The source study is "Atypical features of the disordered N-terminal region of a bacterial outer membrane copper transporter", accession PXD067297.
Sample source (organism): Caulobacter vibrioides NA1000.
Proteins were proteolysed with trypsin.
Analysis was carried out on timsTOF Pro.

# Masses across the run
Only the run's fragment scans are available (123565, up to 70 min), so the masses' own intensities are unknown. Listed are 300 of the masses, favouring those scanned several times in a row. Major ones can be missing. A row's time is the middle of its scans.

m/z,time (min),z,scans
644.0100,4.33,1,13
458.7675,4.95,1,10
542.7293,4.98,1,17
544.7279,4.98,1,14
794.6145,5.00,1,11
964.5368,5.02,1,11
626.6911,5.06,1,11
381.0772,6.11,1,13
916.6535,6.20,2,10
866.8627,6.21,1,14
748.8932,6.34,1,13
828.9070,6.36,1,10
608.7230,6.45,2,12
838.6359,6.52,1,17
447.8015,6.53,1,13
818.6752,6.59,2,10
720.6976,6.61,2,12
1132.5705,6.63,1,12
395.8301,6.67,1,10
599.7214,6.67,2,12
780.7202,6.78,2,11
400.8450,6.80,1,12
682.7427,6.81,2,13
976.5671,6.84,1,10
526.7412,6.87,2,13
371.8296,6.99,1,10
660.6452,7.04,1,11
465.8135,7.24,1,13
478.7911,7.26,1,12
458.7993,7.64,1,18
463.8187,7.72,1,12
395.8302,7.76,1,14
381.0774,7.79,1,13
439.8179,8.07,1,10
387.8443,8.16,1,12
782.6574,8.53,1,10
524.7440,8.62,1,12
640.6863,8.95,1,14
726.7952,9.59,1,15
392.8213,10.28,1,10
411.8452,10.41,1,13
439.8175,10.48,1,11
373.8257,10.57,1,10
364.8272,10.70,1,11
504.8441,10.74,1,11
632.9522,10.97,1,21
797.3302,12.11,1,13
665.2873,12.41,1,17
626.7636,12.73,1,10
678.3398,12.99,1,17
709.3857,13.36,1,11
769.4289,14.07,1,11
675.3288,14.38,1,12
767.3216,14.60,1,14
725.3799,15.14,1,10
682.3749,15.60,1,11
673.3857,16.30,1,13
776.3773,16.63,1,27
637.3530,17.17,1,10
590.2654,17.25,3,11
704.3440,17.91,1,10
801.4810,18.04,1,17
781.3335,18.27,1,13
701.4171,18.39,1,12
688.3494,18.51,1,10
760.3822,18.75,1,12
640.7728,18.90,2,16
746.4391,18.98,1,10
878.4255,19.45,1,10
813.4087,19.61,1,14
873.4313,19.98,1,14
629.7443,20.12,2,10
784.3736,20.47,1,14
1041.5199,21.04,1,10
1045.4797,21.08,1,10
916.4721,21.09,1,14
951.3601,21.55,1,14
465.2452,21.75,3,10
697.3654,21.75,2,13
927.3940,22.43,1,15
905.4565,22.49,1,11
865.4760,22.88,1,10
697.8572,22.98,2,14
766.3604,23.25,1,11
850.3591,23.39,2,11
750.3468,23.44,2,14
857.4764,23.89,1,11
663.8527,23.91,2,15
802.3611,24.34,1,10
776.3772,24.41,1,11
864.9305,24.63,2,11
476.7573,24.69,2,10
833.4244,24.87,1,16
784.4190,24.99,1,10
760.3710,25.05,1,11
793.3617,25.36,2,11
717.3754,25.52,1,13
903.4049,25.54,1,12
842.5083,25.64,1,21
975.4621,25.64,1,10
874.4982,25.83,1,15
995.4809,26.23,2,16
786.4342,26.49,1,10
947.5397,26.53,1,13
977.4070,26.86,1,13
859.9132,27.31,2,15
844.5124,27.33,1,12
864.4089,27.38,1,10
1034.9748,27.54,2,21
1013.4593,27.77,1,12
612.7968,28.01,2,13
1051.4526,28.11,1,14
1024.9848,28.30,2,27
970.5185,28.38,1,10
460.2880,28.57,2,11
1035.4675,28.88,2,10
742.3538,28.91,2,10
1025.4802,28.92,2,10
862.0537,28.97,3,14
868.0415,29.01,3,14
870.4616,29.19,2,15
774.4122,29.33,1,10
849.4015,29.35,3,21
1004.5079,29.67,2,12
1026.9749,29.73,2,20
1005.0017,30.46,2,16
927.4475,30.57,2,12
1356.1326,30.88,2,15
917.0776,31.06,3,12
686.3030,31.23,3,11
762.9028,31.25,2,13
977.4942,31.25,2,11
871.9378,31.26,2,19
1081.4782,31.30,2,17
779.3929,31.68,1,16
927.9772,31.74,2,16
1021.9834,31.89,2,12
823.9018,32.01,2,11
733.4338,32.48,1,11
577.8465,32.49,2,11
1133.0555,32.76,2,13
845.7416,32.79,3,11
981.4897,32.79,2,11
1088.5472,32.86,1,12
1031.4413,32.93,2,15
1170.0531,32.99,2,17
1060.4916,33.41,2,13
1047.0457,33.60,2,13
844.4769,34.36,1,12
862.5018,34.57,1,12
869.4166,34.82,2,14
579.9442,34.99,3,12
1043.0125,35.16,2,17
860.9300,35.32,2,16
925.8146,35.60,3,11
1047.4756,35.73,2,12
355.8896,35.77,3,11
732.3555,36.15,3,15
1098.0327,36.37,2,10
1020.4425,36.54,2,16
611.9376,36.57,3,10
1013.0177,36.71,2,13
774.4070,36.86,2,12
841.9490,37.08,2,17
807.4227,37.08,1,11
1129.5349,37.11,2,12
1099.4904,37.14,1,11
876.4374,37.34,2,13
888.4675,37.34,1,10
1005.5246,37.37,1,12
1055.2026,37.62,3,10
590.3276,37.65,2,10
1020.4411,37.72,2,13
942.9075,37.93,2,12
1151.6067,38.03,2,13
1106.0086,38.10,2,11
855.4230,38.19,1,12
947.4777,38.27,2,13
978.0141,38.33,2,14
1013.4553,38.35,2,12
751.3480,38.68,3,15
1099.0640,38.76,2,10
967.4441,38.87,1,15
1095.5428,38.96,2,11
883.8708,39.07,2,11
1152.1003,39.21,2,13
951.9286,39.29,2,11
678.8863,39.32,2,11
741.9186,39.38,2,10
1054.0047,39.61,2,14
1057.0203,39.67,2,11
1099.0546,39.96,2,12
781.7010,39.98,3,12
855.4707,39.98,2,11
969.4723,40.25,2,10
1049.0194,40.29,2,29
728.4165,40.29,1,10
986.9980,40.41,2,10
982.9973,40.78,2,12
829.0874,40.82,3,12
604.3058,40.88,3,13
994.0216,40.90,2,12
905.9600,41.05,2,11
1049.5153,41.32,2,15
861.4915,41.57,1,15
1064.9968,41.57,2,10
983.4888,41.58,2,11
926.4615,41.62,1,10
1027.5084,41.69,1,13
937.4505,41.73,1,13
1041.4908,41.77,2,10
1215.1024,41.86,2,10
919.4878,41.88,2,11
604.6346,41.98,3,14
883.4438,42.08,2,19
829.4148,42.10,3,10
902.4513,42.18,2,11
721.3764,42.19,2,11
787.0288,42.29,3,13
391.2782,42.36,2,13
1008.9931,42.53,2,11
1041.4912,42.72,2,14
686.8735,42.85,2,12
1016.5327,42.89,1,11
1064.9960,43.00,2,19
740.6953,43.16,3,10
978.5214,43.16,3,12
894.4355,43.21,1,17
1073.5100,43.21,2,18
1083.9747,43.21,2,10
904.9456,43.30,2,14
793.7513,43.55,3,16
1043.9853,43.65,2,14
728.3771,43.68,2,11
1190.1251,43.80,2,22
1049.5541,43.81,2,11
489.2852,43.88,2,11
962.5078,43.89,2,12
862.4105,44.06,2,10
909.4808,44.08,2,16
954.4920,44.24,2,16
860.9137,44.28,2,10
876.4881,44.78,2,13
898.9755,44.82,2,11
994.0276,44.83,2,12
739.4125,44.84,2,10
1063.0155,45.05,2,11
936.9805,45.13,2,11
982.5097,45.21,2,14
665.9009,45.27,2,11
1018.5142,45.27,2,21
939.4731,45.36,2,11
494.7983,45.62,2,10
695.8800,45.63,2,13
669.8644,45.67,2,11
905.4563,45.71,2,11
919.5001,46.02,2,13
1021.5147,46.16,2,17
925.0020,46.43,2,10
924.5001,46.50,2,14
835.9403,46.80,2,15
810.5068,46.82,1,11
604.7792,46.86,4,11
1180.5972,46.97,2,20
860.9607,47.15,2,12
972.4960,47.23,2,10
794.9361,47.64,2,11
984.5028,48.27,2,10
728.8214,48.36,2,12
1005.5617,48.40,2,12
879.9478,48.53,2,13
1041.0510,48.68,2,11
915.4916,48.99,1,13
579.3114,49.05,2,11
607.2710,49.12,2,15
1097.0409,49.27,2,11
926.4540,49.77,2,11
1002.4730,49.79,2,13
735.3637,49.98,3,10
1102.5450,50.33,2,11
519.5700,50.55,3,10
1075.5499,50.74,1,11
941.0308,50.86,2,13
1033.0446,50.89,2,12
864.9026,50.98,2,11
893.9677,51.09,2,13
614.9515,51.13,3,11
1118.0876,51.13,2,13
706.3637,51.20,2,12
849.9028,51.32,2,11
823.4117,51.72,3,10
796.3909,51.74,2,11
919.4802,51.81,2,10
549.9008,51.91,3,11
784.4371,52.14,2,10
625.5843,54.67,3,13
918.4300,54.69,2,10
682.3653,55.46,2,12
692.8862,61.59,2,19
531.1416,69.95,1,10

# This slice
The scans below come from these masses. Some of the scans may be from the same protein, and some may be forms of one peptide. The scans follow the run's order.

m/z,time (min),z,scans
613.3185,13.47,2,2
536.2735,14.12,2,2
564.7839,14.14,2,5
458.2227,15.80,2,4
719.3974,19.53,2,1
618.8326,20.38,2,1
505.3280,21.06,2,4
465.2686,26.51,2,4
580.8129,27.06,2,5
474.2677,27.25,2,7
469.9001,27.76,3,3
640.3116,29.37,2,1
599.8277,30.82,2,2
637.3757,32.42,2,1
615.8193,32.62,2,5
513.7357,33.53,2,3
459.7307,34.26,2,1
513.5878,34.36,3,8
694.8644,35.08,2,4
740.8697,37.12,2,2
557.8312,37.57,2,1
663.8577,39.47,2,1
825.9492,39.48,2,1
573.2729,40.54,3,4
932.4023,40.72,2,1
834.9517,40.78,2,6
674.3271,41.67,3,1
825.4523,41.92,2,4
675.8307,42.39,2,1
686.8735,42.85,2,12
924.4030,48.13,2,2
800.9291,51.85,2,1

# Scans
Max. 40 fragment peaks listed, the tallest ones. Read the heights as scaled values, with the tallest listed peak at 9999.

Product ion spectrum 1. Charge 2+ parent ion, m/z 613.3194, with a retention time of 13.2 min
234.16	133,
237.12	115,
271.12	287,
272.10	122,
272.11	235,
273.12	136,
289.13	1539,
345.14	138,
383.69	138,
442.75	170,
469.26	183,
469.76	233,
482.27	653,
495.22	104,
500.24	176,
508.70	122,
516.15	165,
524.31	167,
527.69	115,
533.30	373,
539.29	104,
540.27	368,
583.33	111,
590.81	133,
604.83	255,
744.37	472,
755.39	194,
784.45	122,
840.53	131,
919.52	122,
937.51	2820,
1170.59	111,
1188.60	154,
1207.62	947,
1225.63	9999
Assignments:
p	1225.63
y9	937.51
b2	289.13
y4	482.27
b7	744.37
y10^2	533.30
b10^2	540.27
b2-H2O	271.12
b2-NH3	272.11
y9^2	469.26
y10-H2O^2	524.31
y9-H2O	919.52
y5	583.33
Peptide matches:
1. C(cam)KPGSITPHTK [99%]

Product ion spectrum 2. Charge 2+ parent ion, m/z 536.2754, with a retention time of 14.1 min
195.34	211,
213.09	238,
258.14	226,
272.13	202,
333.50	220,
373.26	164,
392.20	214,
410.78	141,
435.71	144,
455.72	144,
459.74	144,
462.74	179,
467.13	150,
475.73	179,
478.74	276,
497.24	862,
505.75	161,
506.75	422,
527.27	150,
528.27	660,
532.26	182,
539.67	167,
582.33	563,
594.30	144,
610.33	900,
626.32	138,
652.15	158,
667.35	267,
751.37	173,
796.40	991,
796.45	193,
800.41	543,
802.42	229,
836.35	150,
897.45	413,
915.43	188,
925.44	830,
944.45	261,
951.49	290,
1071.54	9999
Assignments:
p	1071.54
b7	796.40
b5	610.33
b4	497.24
b8	925.44
a5	582.33
y7	800.41
b6	667.35
y2-H2O	258.14
y7-NH3^2	392.20
b2	272.13
y8	915.43
p-H2O^2	527.27
Peptide matches:
1. RDPQIGEEK [99%]

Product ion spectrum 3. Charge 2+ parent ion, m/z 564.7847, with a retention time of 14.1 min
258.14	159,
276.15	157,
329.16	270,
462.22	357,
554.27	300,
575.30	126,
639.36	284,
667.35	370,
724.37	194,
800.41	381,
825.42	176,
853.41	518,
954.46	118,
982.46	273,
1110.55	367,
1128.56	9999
Against scan 2, this peptide measures about 57.02 Da heavier. Recurring here: scan 2's y7. Shifted by that mass: scan 2's b2 to 329.16 (b3 here), b4 to 554.27 (b5 here), b5 to 667.35 (b6 here), b6 to 724.37 (b7 here), b7 to 853.41 (b8 here).
Assignments:
p	1128.56
b8	853.41
y7	800.41
b6	667.35
y4	462.22
b5	554.27
a6	639.36
b9	982.46
b3	329.16
b7	724.37
a8	825.42
y2-H2O	258.14
y2	276.15
y5	575.30
a9	954.46
Peptide matches:
1. GRDPQIGEEK [99%]

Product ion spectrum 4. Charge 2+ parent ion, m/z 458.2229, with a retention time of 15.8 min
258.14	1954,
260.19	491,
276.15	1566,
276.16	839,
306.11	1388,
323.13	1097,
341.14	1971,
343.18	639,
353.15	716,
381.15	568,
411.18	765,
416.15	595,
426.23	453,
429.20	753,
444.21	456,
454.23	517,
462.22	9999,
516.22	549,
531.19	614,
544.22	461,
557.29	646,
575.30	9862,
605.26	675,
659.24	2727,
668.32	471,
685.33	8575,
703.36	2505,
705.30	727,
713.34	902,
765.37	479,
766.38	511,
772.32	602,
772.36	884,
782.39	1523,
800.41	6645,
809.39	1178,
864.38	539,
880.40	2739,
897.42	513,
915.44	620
Against scan 2, this peptide measures about 156.11 Da lighter. The peaks in common include that scan's y7. Shifted by that mass: that scan's b4 to 341.14 (b3 here), b5 to 454.23 (b4 here).
Assignments:
y4	462.22
y5	575.30
y7	800.41
y6	703.36
b3	341.14
y2-H2O	258.14
b3-H2O	323.13
y2	276.16
int. IGEE	429.20
y5-H2O	557.29
y6-H2O^2	343.18
p	915.44
b4	454.23
y4-H2O	444.21
a4	426.23
Peptide matches:
1. DPQIGEEK [99%]

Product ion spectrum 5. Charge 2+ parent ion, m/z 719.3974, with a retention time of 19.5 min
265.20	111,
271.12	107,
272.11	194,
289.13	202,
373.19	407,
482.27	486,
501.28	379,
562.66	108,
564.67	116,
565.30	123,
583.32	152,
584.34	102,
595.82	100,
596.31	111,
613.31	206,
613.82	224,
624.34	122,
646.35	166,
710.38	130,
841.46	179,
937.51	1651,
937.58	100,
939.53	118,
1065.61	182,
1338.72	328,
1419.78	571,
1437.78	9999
Relative to scan 1, this peptide measures about 212.16 Da heavier. Shared peaks include that scan's y4, y5 and y9. Shifted by that mass, divided by the ion's charge: that scan's b2 to 501.28 (b4 here), b10^2 to 646.35 (b12^2 here).
Assignments:
p	1437.78
y9	937.51
y4	482.27
b3	373.19
b4	501.28
y12	1338.72
y11^2	613.31
y10	1065.61
b12^2	646.35
y5	583.32
p-H2O^2	710.38
y5-H2O	565.30
b11^2	595.82
Peptide matches:
1. VLC(cam)KPGSITPHTK [99%]

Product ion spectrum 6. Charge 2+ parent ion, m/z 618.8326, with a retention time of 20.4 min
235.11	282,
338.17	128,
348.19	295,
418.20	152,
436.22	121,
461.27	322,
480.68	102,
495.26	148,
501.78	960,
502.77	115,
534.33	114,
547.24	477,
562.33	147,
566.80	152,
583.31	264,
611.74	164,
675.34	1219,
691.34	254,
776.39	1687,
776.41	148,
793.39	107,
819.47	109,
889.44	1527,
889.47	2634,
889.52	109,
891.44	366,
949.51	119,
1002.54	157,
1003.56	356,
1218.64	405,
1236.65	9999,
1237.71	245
Assignments:
p	1236.65
y8	889.47
y7	776.39
y6	675.34
y9^2	501.78
y5	547.24
b4	461.27
b3	348.19
b2	235.11
y10^2	583.31
y9	1002.54
y4	418.20
b5	562.33
y6^2	338.17
a5	534.33
b7	819.47
Peptide matches:
1. AYILTKEEGGR [99%]

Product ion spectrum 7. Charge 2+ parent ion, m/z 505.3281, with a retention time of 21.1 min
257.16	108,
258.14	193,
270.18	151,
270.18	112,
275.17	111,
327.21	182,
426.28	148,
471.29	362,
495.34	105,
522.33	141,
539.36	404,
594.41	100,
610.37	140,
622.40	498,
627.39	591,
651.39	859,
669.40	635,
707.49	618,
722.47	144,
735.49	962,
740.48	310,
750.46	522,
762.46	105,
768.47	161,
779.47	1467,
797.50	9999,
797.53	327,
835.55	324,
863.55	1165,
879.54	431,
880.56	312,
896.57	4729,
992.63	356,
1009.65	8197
Assignments:
y7	797.50
p	1009.65
y8	896.57
b8	863.55
b7	735.49
a7	707.49
y5	627.39
y8-NH3	879.54
b5	539.36
y4	471.29
a8	835.55
y6	740.48
y2-NH3	258.14
int. GIR	327.21
b3	270.18
int. VGIR	426.28
y5-NH3	610.37
b5^2	270.18
y2	275.17
y2-H2O	257.16
Peptide matches:
1. IVGIRPVQK [99%]

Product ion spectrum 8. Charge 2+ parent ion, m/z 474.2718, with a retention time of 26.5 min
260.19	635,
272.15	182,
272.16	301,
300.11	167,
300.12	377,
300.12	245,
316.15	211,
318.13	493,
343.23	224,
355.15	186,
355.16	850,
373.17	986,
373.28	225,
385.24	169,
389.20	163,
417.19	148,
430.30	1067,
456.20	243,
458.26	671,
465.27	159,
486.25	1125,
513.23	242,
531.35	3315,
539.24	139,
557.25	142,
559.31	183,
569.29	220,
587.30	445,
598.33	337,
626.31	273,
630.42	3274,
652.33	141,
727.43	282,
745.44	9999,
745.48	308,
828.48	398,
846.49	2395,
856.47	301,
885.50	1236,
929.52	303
Assignments:
y7	745.44
y5	531.35
y6	630.42
y8	846.49
y4	430.30
int. DVTG	373.17
y2	260.19
b3	318.13
y8-H2O	828.48
int. TGI	272.16
y7-H2O	727.43
b3-H2O	300.12
y3	373.28
int. TDV	316.15
int. TGII	385.24
a4	389.20
p-H2O^2	465.27
b4	417.19
b6-H2O	557.25
Peptide matches:
1. TTDVTGIIK [99%]

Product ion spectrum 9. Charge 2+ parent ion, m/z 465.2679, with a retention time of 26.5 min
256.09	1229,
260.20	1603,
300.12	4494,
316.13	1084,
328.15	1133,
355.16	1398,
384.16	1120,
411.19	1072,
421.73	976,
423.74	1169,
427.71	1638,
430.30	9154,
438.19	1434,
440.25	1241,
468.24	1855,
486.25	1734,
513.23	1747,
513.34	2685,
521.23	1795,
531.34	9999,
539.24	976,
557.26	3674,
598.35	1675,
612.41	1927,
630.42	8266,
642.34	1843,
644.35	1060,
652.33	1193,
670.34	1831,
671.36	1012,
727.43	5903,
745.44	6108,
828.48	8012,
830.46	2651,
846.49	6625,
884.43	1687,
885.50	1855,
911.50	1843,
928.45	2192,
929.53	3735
Assignments:
y5	531.34
y4	430.30
y6	630.42
y8-H2O	828.48
y8	846.49
y7	745.44
y7-H2O	727.43
b3	300.12
p	929.53
b6	557.26
y5-H2O	513.34
y6-H2O	612.41
a7	642.34
b7	670.34
y2	260.20
b7-H2O	652.33
b6-H2O	539.24
Peptide matches:
1. T(-h2o)TDVTGIIK [40%]
2. TT(-h2o)DVTGIIK [30%]
3. TTD(-h2o)VTGIIK [15%]
Too few site-determining ions to place the modification firmly.

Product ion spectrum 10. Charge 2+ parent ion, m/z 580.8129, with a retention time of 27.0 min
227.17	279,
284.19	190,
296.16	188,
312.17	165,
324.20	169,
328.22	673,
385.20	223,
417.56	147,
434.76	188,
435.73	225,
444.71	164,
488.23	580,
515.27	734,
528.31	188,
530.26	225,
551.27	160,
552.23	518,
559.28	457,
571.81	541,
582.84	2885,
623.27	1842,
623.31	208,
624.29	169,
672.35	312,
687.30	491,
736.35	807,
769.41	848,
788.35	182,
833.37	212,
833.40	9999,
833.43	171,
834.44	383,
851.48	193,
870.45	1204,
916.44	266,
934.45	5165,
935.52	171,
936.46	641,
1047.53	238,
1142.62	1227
Assignments:
y7	833.40
y8	934.45
y5	623.27
y8-CH4SO	870.45
y7-CH4SO	769.41
y6	736.35
y9-H2O^2	515.27
b3	328.22
y4-CH4SO	488.23
p-H2O^2	571.81
y4	552.23
int. PIAM(ox)EE	687.30
y6-CH4SO	672.35
b2	227.17
y8-H2O	916.44
y9	1047.53
Peptide matches:
1. LITPIAM(ox)EEK [99%]

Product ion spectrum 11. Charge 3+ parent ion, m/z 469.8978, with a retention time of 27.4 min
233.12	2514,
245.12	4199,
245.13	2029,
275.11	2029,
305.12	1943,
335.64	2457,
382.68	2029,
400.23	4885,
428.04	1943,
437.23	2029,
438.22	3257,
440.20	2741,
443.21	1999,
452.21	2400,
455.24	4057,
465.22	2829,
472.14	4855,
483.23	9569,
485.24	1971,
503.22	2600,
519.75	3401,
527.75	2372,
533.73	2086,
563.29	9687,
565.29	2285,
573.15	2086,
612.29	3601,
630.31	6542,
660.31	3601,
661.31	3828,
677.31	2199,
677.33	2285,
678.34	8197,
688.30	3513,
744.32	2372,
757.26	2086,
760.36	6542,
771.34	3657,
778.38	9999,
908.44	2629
Assignments:
y6	778.38
y4	563.29
b4	483.23
b5	630.31
y3	400.23
a4	455.24
b5-H2O	612.29
y5-NH3	660.31
b4-H2O	465.22
y7-NH3	908.44
y8-H2O^2	527.75
y5	677.33
Peptide matches:
1. HTPFFTNYRPQ [99%]

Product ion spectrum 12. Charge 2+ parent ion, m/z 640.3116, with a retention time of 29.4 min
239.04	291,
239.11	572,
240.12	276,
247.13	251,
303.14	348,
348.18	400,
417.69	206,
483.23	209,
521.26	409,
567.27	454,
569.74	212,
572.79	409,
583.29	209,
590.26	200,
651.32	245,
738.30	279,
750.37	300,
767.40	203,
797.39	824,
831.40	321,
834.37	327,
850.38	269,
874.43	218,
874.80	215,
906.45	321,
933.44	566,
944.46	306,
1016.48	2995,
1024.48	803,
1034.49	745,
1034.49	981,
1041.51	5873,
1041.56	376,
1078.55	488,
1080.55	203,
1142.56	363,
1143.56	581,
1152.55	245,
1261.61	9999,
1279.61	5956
Assignments:
p	1279.61
y8	1041.51
y6	797.39
y8-NH3	1024.48
b2	239.11
y8^2	521.26
y9	1142.56
y7	944.46
b4	483.23
Peptide matches:
1. HTPFFTNYRP [85%]

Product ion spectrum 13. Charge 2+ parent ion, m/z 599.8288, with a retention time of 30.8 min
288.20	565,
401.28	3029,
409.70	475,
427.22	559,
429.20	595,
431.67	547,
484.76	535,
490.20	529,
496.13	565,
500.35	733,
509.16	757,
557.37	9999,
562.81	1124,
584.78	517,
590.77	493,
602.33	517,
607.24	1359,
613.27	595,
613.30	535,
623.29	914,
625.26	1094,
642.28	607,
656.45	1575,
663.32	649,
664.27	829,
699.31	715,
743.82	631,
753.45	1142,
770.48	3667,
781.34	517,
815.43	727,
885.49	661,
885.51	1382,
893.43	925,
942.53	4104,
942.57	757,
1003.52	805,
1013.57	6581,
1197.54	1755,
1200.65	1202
Assignments:
y5	557.37
y10	1013.57
y9	942.53
y7	770.48
y3	401.28
y6	656.45
y8	885.51
y7-NH3	753.45
y11-NH3^2	562.81
b7-NH3	625.26
b10-H2O	893.43
y4	500.35
b8	699.31
b7	642.28
y2	288.20
b9-NH3	781.34
Peptide matches:
1. GQAGDNVGVLLR [99%]

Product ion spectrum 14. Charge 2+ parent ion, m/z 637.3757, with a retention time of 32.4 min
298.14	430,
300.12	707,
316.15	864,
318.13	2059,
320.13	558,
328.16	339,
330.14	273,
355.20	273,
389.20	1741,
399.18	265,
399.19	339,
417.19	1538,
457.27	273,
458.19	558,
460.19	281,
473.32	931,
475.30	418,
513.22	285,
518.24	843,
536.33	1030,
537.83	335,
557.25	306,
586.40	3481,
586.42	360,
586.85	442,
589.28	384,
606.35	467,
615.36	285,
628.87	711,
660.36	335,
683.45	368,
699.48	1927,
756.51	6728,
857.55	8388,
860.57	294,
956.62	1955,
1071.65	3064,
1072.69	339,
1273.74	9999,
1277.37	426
Relative to scan 8, this peptide measures about 326.21 Da heavier. The peaks in common include scan 8's b3 and b4. Moved by the same mass: scan 8's y2 to 586.40 (y4 here), y3 to 699.48 (y5 here), y4 to 756.51 (y6 here), y5 to 857.55 (y7 here), y6 to 956.62 (y8 here).
Assignments:
p	1273.74
y7	857.55
y6	756.51
y4	586.40
y9	1071.65
b3	318.13
y8	956.62
y5	699.48
a4	389.20
b4	417.19
y9^2	536.33
y3	473.32
int. TDV	316.15
b5	518.24
b3-H2O	300.12
y10^2	586.85
int. TDV-H2O	298.14
b4-H2O	399.19
b6-H2O	557.25
Peptide matches:
1. TTDVTGIIK(cam)LR [70%]

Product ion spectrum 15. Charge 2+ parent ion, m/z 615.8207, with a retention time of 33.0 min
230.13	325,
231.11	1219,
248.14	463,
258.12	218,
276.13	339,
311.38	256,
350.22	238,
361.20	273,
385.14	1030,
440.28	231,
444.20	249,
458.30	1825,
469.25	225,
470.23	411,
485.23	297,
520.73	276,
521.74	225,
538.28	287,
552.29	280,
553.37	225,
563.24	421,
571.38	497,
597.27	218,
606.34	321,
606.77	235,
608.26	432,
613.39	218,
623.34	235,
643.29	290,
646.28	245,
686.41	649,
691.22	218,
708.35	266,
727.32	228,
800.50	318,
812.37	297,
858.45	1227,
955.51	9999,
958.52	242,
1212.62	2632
Assignments:
y9	955.51
y4	458.30
y8	858.45
int. PGDD	385.14
y6	686.41
y5	571.38
a2	248.14
b2	276.13
y9-H2O^2	469.25
y5-H2O	553.37
b2-H2O	258.12
Peptide matches:
1. QFPGDDIPITK [99%]

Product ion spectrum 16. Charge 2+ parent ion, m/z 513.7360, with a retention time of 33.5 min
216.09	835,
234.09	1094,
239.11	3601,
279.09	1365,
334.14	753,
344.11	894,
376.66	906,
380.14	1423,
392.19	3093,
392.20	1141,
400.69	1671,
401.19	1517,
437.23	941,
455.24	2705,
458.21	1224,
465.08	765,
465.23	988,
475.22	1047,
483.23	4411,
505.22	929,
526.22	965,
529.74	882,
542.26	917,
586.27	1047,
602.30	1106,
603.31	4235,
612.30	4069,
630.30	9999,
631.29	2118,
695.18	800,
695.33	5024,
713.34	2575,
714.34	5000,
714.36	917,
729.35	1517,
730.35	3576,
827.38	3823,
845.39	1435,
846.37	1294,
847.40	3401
Assignments:
b5	630.30
b4	483.23
b5-H2O	612.30
b7-H2O	827.38
b2	239.11
a4	455.24
b6-H2O	713.34
b7	845.39
y3-NH3	380.14
y2-NH3	279.09
a5	602.30
b4-H2O	465.23
y4-H2O	526.22
p-NH3^2	505.22
Peptide matches:
1. HTPFFTNY [95%]

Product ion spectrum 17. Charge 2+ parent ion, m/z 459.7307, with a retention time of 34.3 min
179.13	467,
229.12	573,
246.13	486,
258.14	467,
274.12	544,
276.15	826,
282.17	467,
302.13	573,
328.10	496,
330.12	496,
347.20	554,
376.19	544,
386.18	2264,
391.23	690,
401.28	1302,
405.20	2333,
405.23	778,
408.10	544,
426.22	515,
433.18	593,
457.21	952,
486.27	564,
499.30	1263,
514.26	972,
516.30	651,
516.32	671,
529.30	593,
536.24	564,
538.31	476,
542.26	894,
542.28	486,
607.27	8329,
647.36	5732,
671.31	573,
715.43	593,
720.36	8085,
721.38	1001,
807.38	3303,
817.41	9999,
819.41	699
Assignments:
y7	817.41
y5	607.27
y6	720.36
y3	405.20
b5	514.26
int. PIAME	542.26
y2	276.15
int. PIAMEE	671.31
a5	486.27
y4	536.24
y2-H2O	258.14
Peptide matches:
1. TPIAMEEK [99%]

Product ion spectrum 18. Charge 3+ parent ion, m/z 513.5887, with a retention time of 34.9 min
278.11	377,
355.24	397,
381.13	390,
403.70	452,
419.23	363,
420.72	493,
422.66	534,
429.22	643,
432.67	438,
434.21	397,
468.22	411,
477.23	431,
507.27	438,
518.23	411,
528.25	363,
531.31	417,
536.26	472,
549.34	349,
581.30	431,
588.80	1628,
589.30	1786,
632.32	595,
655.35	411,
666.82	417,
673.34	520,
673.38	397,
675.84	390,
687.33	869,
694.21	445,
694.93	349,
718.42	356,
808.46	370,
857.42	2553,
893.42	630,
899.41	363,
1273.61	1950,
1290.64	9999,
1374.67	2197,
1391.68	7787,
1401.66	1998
Assignments:
y9	1290.64
y10	1391.68
y6	857.42
y10-NH3	1374.67
y9-NH3	1273.61
y8^2+i	589.30
y8^2	588.80
y6^2	429.22
y4	632.32
y7^2	507.27
y3-NH3	468.22
Peptide matches:
1. FTNYRPQFYFR [99%]

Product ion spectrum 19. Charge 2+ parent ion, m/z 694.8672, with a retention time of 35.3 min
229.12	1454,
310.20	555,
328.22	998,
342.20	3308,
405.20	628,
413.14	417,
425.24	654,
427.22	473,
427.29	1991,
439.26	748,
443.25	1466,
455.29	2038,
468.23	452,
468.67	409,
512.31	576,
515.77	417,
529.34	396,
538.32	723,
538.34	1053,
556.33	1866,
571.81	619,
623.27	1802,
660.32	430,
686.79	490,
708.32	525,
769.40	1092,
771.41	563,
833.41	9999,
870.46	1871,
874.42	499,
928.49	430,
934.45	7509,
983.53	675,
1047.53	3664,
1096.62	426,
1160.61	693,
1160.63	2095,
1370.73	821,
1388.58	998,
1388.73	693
Against scan 10, the neutral mass is about 228.11 Da heavier. Recurring here: that scan's y5, y7, y8 and y9. Shifted by that mass: that scan's b2 to 455.29 (b4 here), b3 to 556.33 (b5 here).
Assignments:
y7	833.41
y8	934.45
y9	1047.53
b3	342.20
y10	1160.63
b4	455.29
a4	427.29
y8-CH4SO	870.46
b5	556.33
y5	623.27
b2	229.12
y7-CH4SO	769.40
int. LIT	328.22
b5-H2O	538.32
p	1388.73
y3	405.20
y10-H2O^2	571.81
y10-CH4SO	1096.62
y9-NH3^2	515.77
Peptide matches:
1. VELITPIAM(ox)EEK [99%]

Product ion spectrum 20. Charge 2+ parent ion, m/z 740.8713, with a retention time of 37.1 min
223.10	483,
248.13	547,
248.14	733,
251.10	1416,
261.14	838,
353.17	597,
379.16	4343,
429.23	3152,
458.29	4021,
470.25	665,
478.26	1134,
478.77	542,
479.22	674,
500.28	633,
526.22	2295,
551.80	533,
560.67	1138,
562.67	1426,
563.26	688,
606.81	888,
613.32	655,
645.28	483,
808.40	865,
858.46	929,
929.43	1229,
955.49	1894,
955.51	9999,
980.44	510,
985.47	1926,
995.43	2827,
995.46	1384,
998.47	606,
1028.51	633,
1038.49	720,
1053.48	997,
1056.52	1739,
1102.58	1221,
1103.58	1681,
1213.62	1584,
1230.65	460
Against scan 15, this peptide measures about 250.10 Da heavier. The peaks in common include that scan's y4, y8 and y9. Moved by the same mass: that scan's b2 to 526.22 (b4 here).
Assignments:
y9	955.51
b3	379.16
y4	458.29
b4	526.22
y11-NH3	1213.62
b2	251.10
y10	1102.58
y9^2	478.26
y8	858.46
y11-H2O^2	606.81
y10^2	551.80
y11	1230.65
Peptide matches:
1. SYQFPGDDIPITK [85%]

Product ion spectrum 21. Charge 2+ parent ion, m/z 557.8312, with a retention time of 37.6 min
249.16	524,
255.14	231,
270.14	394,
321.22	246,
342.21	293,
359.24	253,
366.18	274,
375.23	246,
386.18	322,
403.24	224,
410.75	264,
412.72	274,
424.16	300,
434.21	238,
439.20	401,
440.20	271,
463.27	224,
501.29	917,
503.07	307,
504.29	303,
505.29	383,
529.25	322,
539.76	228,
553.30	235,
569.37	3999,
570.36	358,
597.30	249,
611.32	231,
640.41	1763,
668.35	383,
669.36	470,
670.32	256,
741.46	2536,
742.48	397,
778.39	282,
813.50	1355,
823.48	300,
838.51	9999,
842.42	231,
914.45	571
Assignments:
y8	838.51
y5	569.37
y7	741.46
y6	640.41
y9^2	501.29
a2	249.16
int. PTA	270.14
y3-NH3	342.21
y8-H2O^2	410.75
y3	359.24
Peptide matches:
1. LYPTAPLLAR [99%]

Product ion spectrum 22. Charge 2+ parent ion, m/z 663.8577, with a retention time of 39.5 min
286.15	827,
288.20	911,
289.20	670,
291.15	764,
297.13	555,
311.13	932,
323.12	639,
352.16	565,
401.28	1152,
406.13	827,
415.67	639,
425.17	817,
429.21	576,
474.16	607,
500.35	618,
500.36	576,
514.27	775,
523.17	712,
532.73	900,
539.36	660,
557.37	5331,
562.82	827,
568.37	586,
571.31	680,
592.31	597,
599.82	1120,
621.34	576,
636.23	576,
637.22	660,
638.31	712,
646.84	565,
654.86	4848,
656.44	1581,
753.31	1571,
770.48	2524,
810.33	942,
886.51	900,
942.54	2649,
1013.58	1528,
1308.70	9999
Compared with scan 13, this peptide measures about 128.06 Da heavier. Shared peaks include that scan's y2, y3, y4, y5, y6, y7, y9 and y10.
Assignments:
y5	557.37
p-H2O^2	654.86
y9	942.54
y7	770.48
y6	656.44
b8-NH3	753.31
y10	1013.58
y3	401.28
y12^2	599.82
b9-NH3	810.33
y2	288.20
b5-NH3	425.17
y11^2	571.31
y4	500.35
Peptide matches:
1. QGQAGDNVGVLLR [99%]

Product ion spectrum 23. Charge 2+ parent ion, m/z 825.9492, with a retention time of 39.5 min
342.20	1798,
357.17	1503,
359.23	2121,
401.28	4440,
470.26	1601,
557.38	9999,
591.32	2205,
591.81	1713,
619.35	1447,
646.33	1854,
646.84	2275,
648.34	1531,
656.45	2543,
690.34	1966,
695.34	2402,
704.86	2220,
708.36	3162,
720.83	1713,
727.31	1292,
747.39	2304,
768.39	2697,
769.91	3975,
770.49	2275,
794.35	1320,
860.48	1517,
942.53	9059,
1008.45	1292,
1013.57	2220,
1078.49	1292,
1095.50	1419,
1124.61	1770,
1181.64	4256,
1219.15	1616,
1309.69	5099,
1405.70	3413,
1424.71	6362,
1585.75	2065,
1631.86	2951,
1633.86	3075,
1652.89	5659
Assignments:
y5	557.38
y9	942.53
y14	1424.71
y13	1309.69
y3	401.28
y12	1181.64
y6	656.45
y13-NH3^2	646.84
y7	770.49
y10	1013.57
y12^2	591.32
y13-H2O^2	646.33
b3	342.20
y11	1124.61
b4	470.26
Peptide matches:
1. LLDQGQ(-nh3)AGDNVGVLLR [40%]

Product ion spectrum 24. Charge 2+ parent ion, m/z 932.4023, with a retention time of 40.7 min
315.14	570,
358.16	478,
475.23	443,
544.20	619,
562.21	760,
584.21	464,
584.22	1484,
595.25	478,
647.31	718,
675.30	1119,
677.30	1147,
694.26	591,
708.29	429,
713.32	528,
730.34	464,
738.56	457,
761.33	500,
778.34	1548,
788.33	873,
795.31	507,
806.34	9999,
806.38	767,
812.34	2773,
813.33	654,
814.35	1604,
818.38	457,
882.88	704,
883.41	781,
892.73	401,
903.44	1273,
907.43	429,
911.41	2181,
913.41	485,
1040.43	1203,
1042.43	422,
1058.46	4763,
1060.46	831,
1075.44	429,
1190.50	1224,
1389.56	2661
Assignments:
b7	806.34
y10	1058.46
b13	1389.56
a7	778.34
b6	675.30
b7-H2O	788.33
b5	562.21
a6	647.31
b5-H2O	544.20
int. ELD	358.16
y4	475.23
b10	1075.44
Peptide matches:
1. EGVEM(ox)IMPGDNAELDVE [90%]

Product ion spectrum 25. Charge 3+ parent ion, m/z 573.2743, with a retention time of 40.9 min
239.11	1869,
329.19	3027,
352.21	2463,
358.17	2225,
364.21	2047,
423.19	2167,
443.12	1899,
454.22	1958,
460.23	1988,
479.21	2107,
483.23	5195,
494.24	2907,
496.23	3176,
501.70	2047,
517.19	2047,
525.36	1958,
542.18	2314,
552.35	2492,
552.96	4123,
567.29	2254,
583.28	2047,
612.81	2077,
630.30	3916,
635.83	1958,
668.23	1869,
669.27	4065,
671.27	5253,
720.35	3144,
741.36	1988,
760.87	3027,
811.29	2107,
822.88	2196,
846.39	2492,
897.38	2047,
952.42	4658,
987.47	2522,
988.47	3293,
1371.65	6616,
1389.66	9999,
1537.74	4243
Compared with scan 11, the neutral mass is about 310.13 Da heavier. The peaks in common include scan 11's b4 and b5. Moved by the same mass: that scan's y5 to 987.47 (y7 here).
Assignments:
b11	1389.66
b11-H2O	1371.65
b4	483.23
b5	630.30
b8-NH3^2	496.23
y7^2	494.24
y7	987.47
b7^2	423.19
b2	239.11
Peptide matches:
1. HTPFFTNYRPQFY [99%]

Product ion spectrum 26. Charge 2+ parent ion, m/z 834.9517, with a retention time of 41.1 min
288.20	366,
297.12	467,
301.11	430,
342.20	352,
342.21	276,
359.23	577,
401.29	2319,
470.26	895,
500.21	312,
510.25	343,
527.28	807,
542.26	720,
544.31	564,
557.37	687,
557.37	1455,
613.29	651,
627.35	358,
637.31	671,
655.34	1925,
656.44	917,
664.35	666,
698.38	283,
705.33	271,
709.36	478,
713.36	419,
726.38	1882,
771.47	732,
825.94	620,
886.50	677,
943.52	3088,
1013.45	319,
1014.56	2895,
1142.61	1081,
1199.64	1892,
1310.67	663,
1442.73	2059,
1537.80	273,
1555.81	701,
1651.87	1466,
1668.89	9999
Compared with scan 22, the neutral mass is about 342.19 Da heavier. The peaks in common include that scan's y2, y3, y5 and y6.
Assignments:
p	1668.89
y9	943.52
y10	1014.56
y3	401.29
y14	1442.73
b6	655.34
y12	1199.64
b7	726.38
y5	557.37
y11	1142.61
y6	656.44
b4	470.26
b5	527.28
y7	771.47
y15	1555.81
y8	886.50
y13^2	664.35
y13-NH3	1310.67
p-H2O^2	825.94
b7-NH3	709.36
int. DQG	301.11
y14-NH3^2	713.36
y2	288.20
a6	627.35
b5-NH3	510.25
b10	1013.45
a7	698.38
b3	342.21
y15-H2O	1537.80
Peptide matches:
1. LLDQGQAGDN(deam)VGVLLR [99%]

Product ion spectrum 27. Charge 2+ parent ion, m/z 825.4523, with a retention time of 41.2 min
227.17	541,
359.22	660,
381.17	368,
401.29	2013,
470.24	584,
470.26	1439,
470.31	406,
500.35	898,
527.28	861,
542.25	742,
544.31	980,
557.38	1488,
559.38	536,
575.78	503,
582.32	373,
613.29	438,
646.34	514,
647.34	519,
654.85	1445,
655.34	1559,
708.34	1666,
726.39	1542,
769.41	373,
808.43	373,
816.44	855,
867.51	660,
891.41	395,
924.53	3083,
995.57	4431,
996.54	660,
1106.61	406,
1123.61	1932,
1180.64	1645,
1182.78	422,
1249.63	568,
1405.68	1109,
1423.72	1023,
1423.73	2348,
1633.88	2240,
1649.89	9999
Relative to scan 26, the neutral mass is about 19.00 Da lighter. Recurring here: scan 26's b4, b5, b6, b7, y3 and y5. Shifted by that mass: scan 26's y8 to 867.51, y9 to 924.53, y10 to 995.57, y11 to 1123.61, y12 to 1180.64.
Assignments:
p	1649.89
y10	995.57
y9	924.53
y14	1423.73
y3	401.29
y11	1123.61
y12	1180.64
b6	655.34
b7	726.39
y5	557.38
y13^2	654.85
b4	470.26
y4	500.35
b5	527.28
p-H2O^2	816.44
y8	867.51
b13	1249.63
y13-NH3^2	646.34
y11-NH3	1106.61
y12-NH3^2	582.32
Peptide matches:
1. LLDQGQAGD(-h2o)NVGVLLR [85%]

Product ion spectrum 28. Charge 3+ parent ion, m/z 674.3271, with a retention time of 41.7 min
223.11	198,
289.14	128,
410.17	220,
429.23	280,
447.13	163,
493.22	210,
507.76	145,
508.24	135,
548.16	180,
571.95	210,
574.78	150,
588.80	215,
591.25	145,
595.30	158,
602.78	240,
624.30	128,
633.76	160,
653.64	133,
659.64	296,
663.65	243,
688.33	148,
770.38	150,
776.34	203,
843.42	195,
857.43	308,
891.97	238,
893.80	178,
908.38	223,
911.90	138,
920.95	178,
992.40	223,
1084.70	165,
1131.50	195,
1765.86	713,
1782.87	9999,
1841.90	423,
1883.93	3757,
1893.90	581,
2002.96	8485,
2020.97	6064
Assignments:
y13	1782.87
p	2020.97
y14	1883.93
y13-NH3	1765.86
y6	857.43
y8^2	588.80
y12^2	843.42
Peptide matches:
1. HTPFFTNYRPQFYFR [90%]

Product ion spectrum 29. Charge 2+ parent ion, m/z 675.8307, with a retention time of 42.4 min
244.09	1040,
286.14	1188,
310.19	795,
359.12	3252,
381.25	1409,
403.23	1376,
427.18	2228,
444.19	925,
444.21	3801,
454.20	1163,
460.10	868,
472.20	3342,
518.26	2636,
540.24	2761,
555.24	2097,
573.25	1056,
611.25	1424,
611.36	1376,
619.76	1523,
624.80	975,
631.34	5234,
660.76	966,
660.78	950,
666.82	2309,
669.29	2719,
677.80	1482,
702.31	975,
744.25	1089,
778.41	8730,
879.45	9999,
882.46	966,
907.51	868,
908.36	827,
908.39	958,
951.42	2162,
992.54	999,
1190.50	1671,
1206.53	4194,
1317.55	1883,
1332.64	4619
Assignments:
y7	879.45
y6	778.41
y5	631.34
a5	444.21
b5	472.20
b4	359.12
y4	518.26
p-H2O^2	666.82
b6-H2O	555.24
y3	403.23
b5-H2O	454.20
b6	573.25
b3	244.09
y8	992.54
b7-H2O	702.31
Peptide matches:
1. GADDLTFLDVER [99%]

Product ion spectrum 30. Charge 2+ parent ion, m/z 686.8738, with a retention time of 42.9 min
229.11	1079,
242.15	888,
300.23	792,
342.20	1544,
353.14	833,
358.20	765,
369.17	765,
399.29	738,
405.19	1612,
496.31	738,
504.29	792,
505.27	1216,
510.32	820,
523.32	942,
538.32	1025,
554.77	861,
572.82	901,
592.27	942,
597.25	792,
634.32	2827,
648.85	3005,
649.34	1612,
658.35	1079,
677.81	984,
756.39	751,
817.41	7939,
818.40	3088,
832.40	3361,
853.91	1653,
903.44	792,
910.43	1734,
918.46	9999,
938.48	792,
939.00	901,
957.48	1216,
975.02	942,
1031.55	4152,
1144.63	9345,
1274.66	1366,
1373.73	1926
Compared with scan 19, this peptide measures about 15.99 Da lighter. Shared peaks include that scan's b3 and y3. Moved by the same mass: scan 19's y7 to 817.41, y8 to 918.46, y9 to 1031.55, y10 to 1144.63.
Assignments:
y8	918.46
y10	1144.63
y7	817.41
y9	1031.55
y3	405.19
b3	342.20
b5-H2O	538.32
y10^2	572.82
Peptide matches:
1. VELITPIAMEEK [90%]

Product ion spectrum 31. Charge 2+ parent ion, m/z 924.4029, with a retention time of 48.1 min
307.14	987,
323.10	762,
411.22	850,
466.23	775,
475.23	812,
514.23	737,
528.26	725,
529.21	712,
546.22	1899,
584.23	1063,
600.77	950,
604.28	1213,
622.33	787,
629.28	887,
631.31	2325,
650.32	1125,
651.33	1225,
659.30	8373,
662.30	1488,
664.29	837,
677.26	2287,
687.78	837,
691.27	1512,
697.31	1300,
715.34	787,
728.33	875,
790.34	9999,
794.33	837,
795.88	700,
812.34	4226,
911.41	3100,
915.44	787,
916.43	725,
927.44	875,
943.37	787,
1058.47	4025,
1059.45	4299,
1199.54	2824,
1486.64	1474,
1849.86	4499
Compared with scan 24, the neutral mass is about 16.00 Da lighter. The peaks in common include that scan's y4 and y10. Shifted by that mass: scan 24's b5 to 546.22, b6 to 659.30, b7 to 790.34, b10 to 1059.45.
Assignments:
b7	790.34
b6	659.30
b10	1059.45
y10	1058.47
a6	631.31
b5	546.22
b14	1486.64
y5	604.28
int. PGDNAE	584.23
y4	475.23
Peptide matches:
1. EGVEMIMPGDNAELDVE [90%]

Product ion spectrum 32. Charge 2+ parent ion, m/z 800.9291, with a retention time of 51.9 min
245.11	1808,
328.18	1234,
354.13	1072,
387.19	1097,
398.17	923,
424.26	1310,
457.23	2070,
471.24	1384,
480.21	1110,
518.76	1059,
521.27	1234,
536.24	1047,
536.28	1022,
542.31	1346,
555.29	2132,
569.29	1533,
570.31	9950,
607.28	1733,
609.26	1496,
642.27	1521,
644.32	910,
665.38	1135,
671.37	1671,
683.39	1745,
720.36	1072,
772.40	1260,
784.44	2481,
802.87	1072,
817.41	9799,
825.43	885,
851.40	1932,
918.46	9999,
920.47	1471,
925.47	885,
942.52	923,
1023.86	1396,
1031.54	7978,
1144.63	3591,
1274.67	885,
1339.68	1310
Against scan 30, this peptide measures about 228.11 Da heavier. Shared peaks include scan 30's y7, y8, y9 and y10. Moved by the same mass: that scan's b3 to 570.31 (b5 here).
Assignments:
y8	918.46
b5	570.31
y7	817.41
y9	1031.54
y10	1144.63
b7	784.44
b4	457.23
b6	683.39
y5	607.28
a5	542.31
b3	328.18
b6-H2O	665.38
y3-H2O	387.19
y6	720.36
y4	536.24
Peptide matches:
1. LDVELITPIAMEEK [99%]

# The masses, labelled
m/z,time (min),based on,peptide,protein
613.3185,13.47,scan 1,C(cam)KPGSITPHTK,tufA
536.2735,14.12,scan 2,RDPQIGEEK,tufA
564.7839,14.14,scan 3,GRDPQIGEEK,tufA
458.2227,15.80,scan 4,DPQIGEEK,tufA
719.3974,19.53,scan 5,VLC(cam)KPGSITPHTK,tufA
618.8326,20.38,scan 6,AYILTKEEGGR,tufA
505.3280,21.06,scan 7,IVGIRPVQK,tufA
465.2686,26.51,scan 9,T(-h2o)TDVTGIIK (site uncertain),tufA
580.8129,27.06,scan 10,LITPIAM(ox)EEK,tufA
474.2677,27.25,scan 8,TTDVTGIIK,tufA
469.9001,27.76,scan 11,HTPFFTNYRPQ,tufA
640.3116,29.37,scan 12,HTPFFTNYRP,tufA
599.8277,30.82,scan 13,GQAGDNVGVLLR,tufA
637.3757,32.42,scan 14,TTDVTGIIK(cam)LR (uncertain),"tufA, if the peptide is right"
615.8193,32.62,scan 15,QFPGDDIPITK,tufA
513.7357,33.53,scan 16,HTPFFTNY,tufA
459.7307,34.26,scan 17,TPIAMEEK,tufA
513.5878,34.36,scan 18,FTNYRPQFYFR,tufA
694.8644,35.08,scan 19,VELITPIAM(ox)EEK,tufA
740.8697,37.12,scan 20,SYQFPGDDIPITK,tufA
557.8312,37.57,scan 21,LYPTAPLLAR,Cytochrome P450 family protein (A0A0H3CCC4)
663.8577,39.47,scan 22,QGQAGDNVGVLLR,tufA
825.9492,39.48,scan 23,LLDQGQ(-nh3)AGDNVGVLLR (only a guess),"tufA, if the peptide is right"
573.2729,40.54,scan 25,HTPFFTNYRPQFY,tufA
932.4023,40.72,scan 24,EGVEM(ox)IMPGDNAELDVE,tufA
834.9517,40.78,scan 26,LLDQGQAGDN(deam)VGVLLR,tufA
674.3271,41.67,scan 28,HTPFFTNYRPQFYFR,tufA
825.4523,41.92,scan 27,LLDQGQAGD(-h2o)NVGVLLR,tufA
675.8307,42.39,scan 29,GADDLTFLDVER,Cytochrome P450 family protein (A0A0H3CCC4)
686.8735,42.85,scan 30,VELITPIAMEEK,tufA
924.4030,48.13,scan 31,EGVEMIMPGDNAELDVE,tufA
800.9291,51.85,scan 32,LDVELITPIAMEEK,tufA

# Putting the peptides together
- Scans 1, 2, 3, 4, 5, 6, 7, 8, 9, 10, 11, 12, 13, 15, 16, 17, 18, 19, 20, 22, 24, 25, 26, 27, 28, 30, 31 and 32: 24 peptides of Elongation factor Tu (tufA, Q99QM0). These scans cover residues 160-172, 181-190, 247-255, 267-282, 294-306, 311-345 and 348-374 of its 396 residues. Scans 14 and 23 may belong here too.
- Scans 21 and 29: 2 peptides of Cytochrome P450 family protein (CCNA_03092, A0A0H3CCC4). These scans cover residues 200-211 and 330-339 of its 458 residues.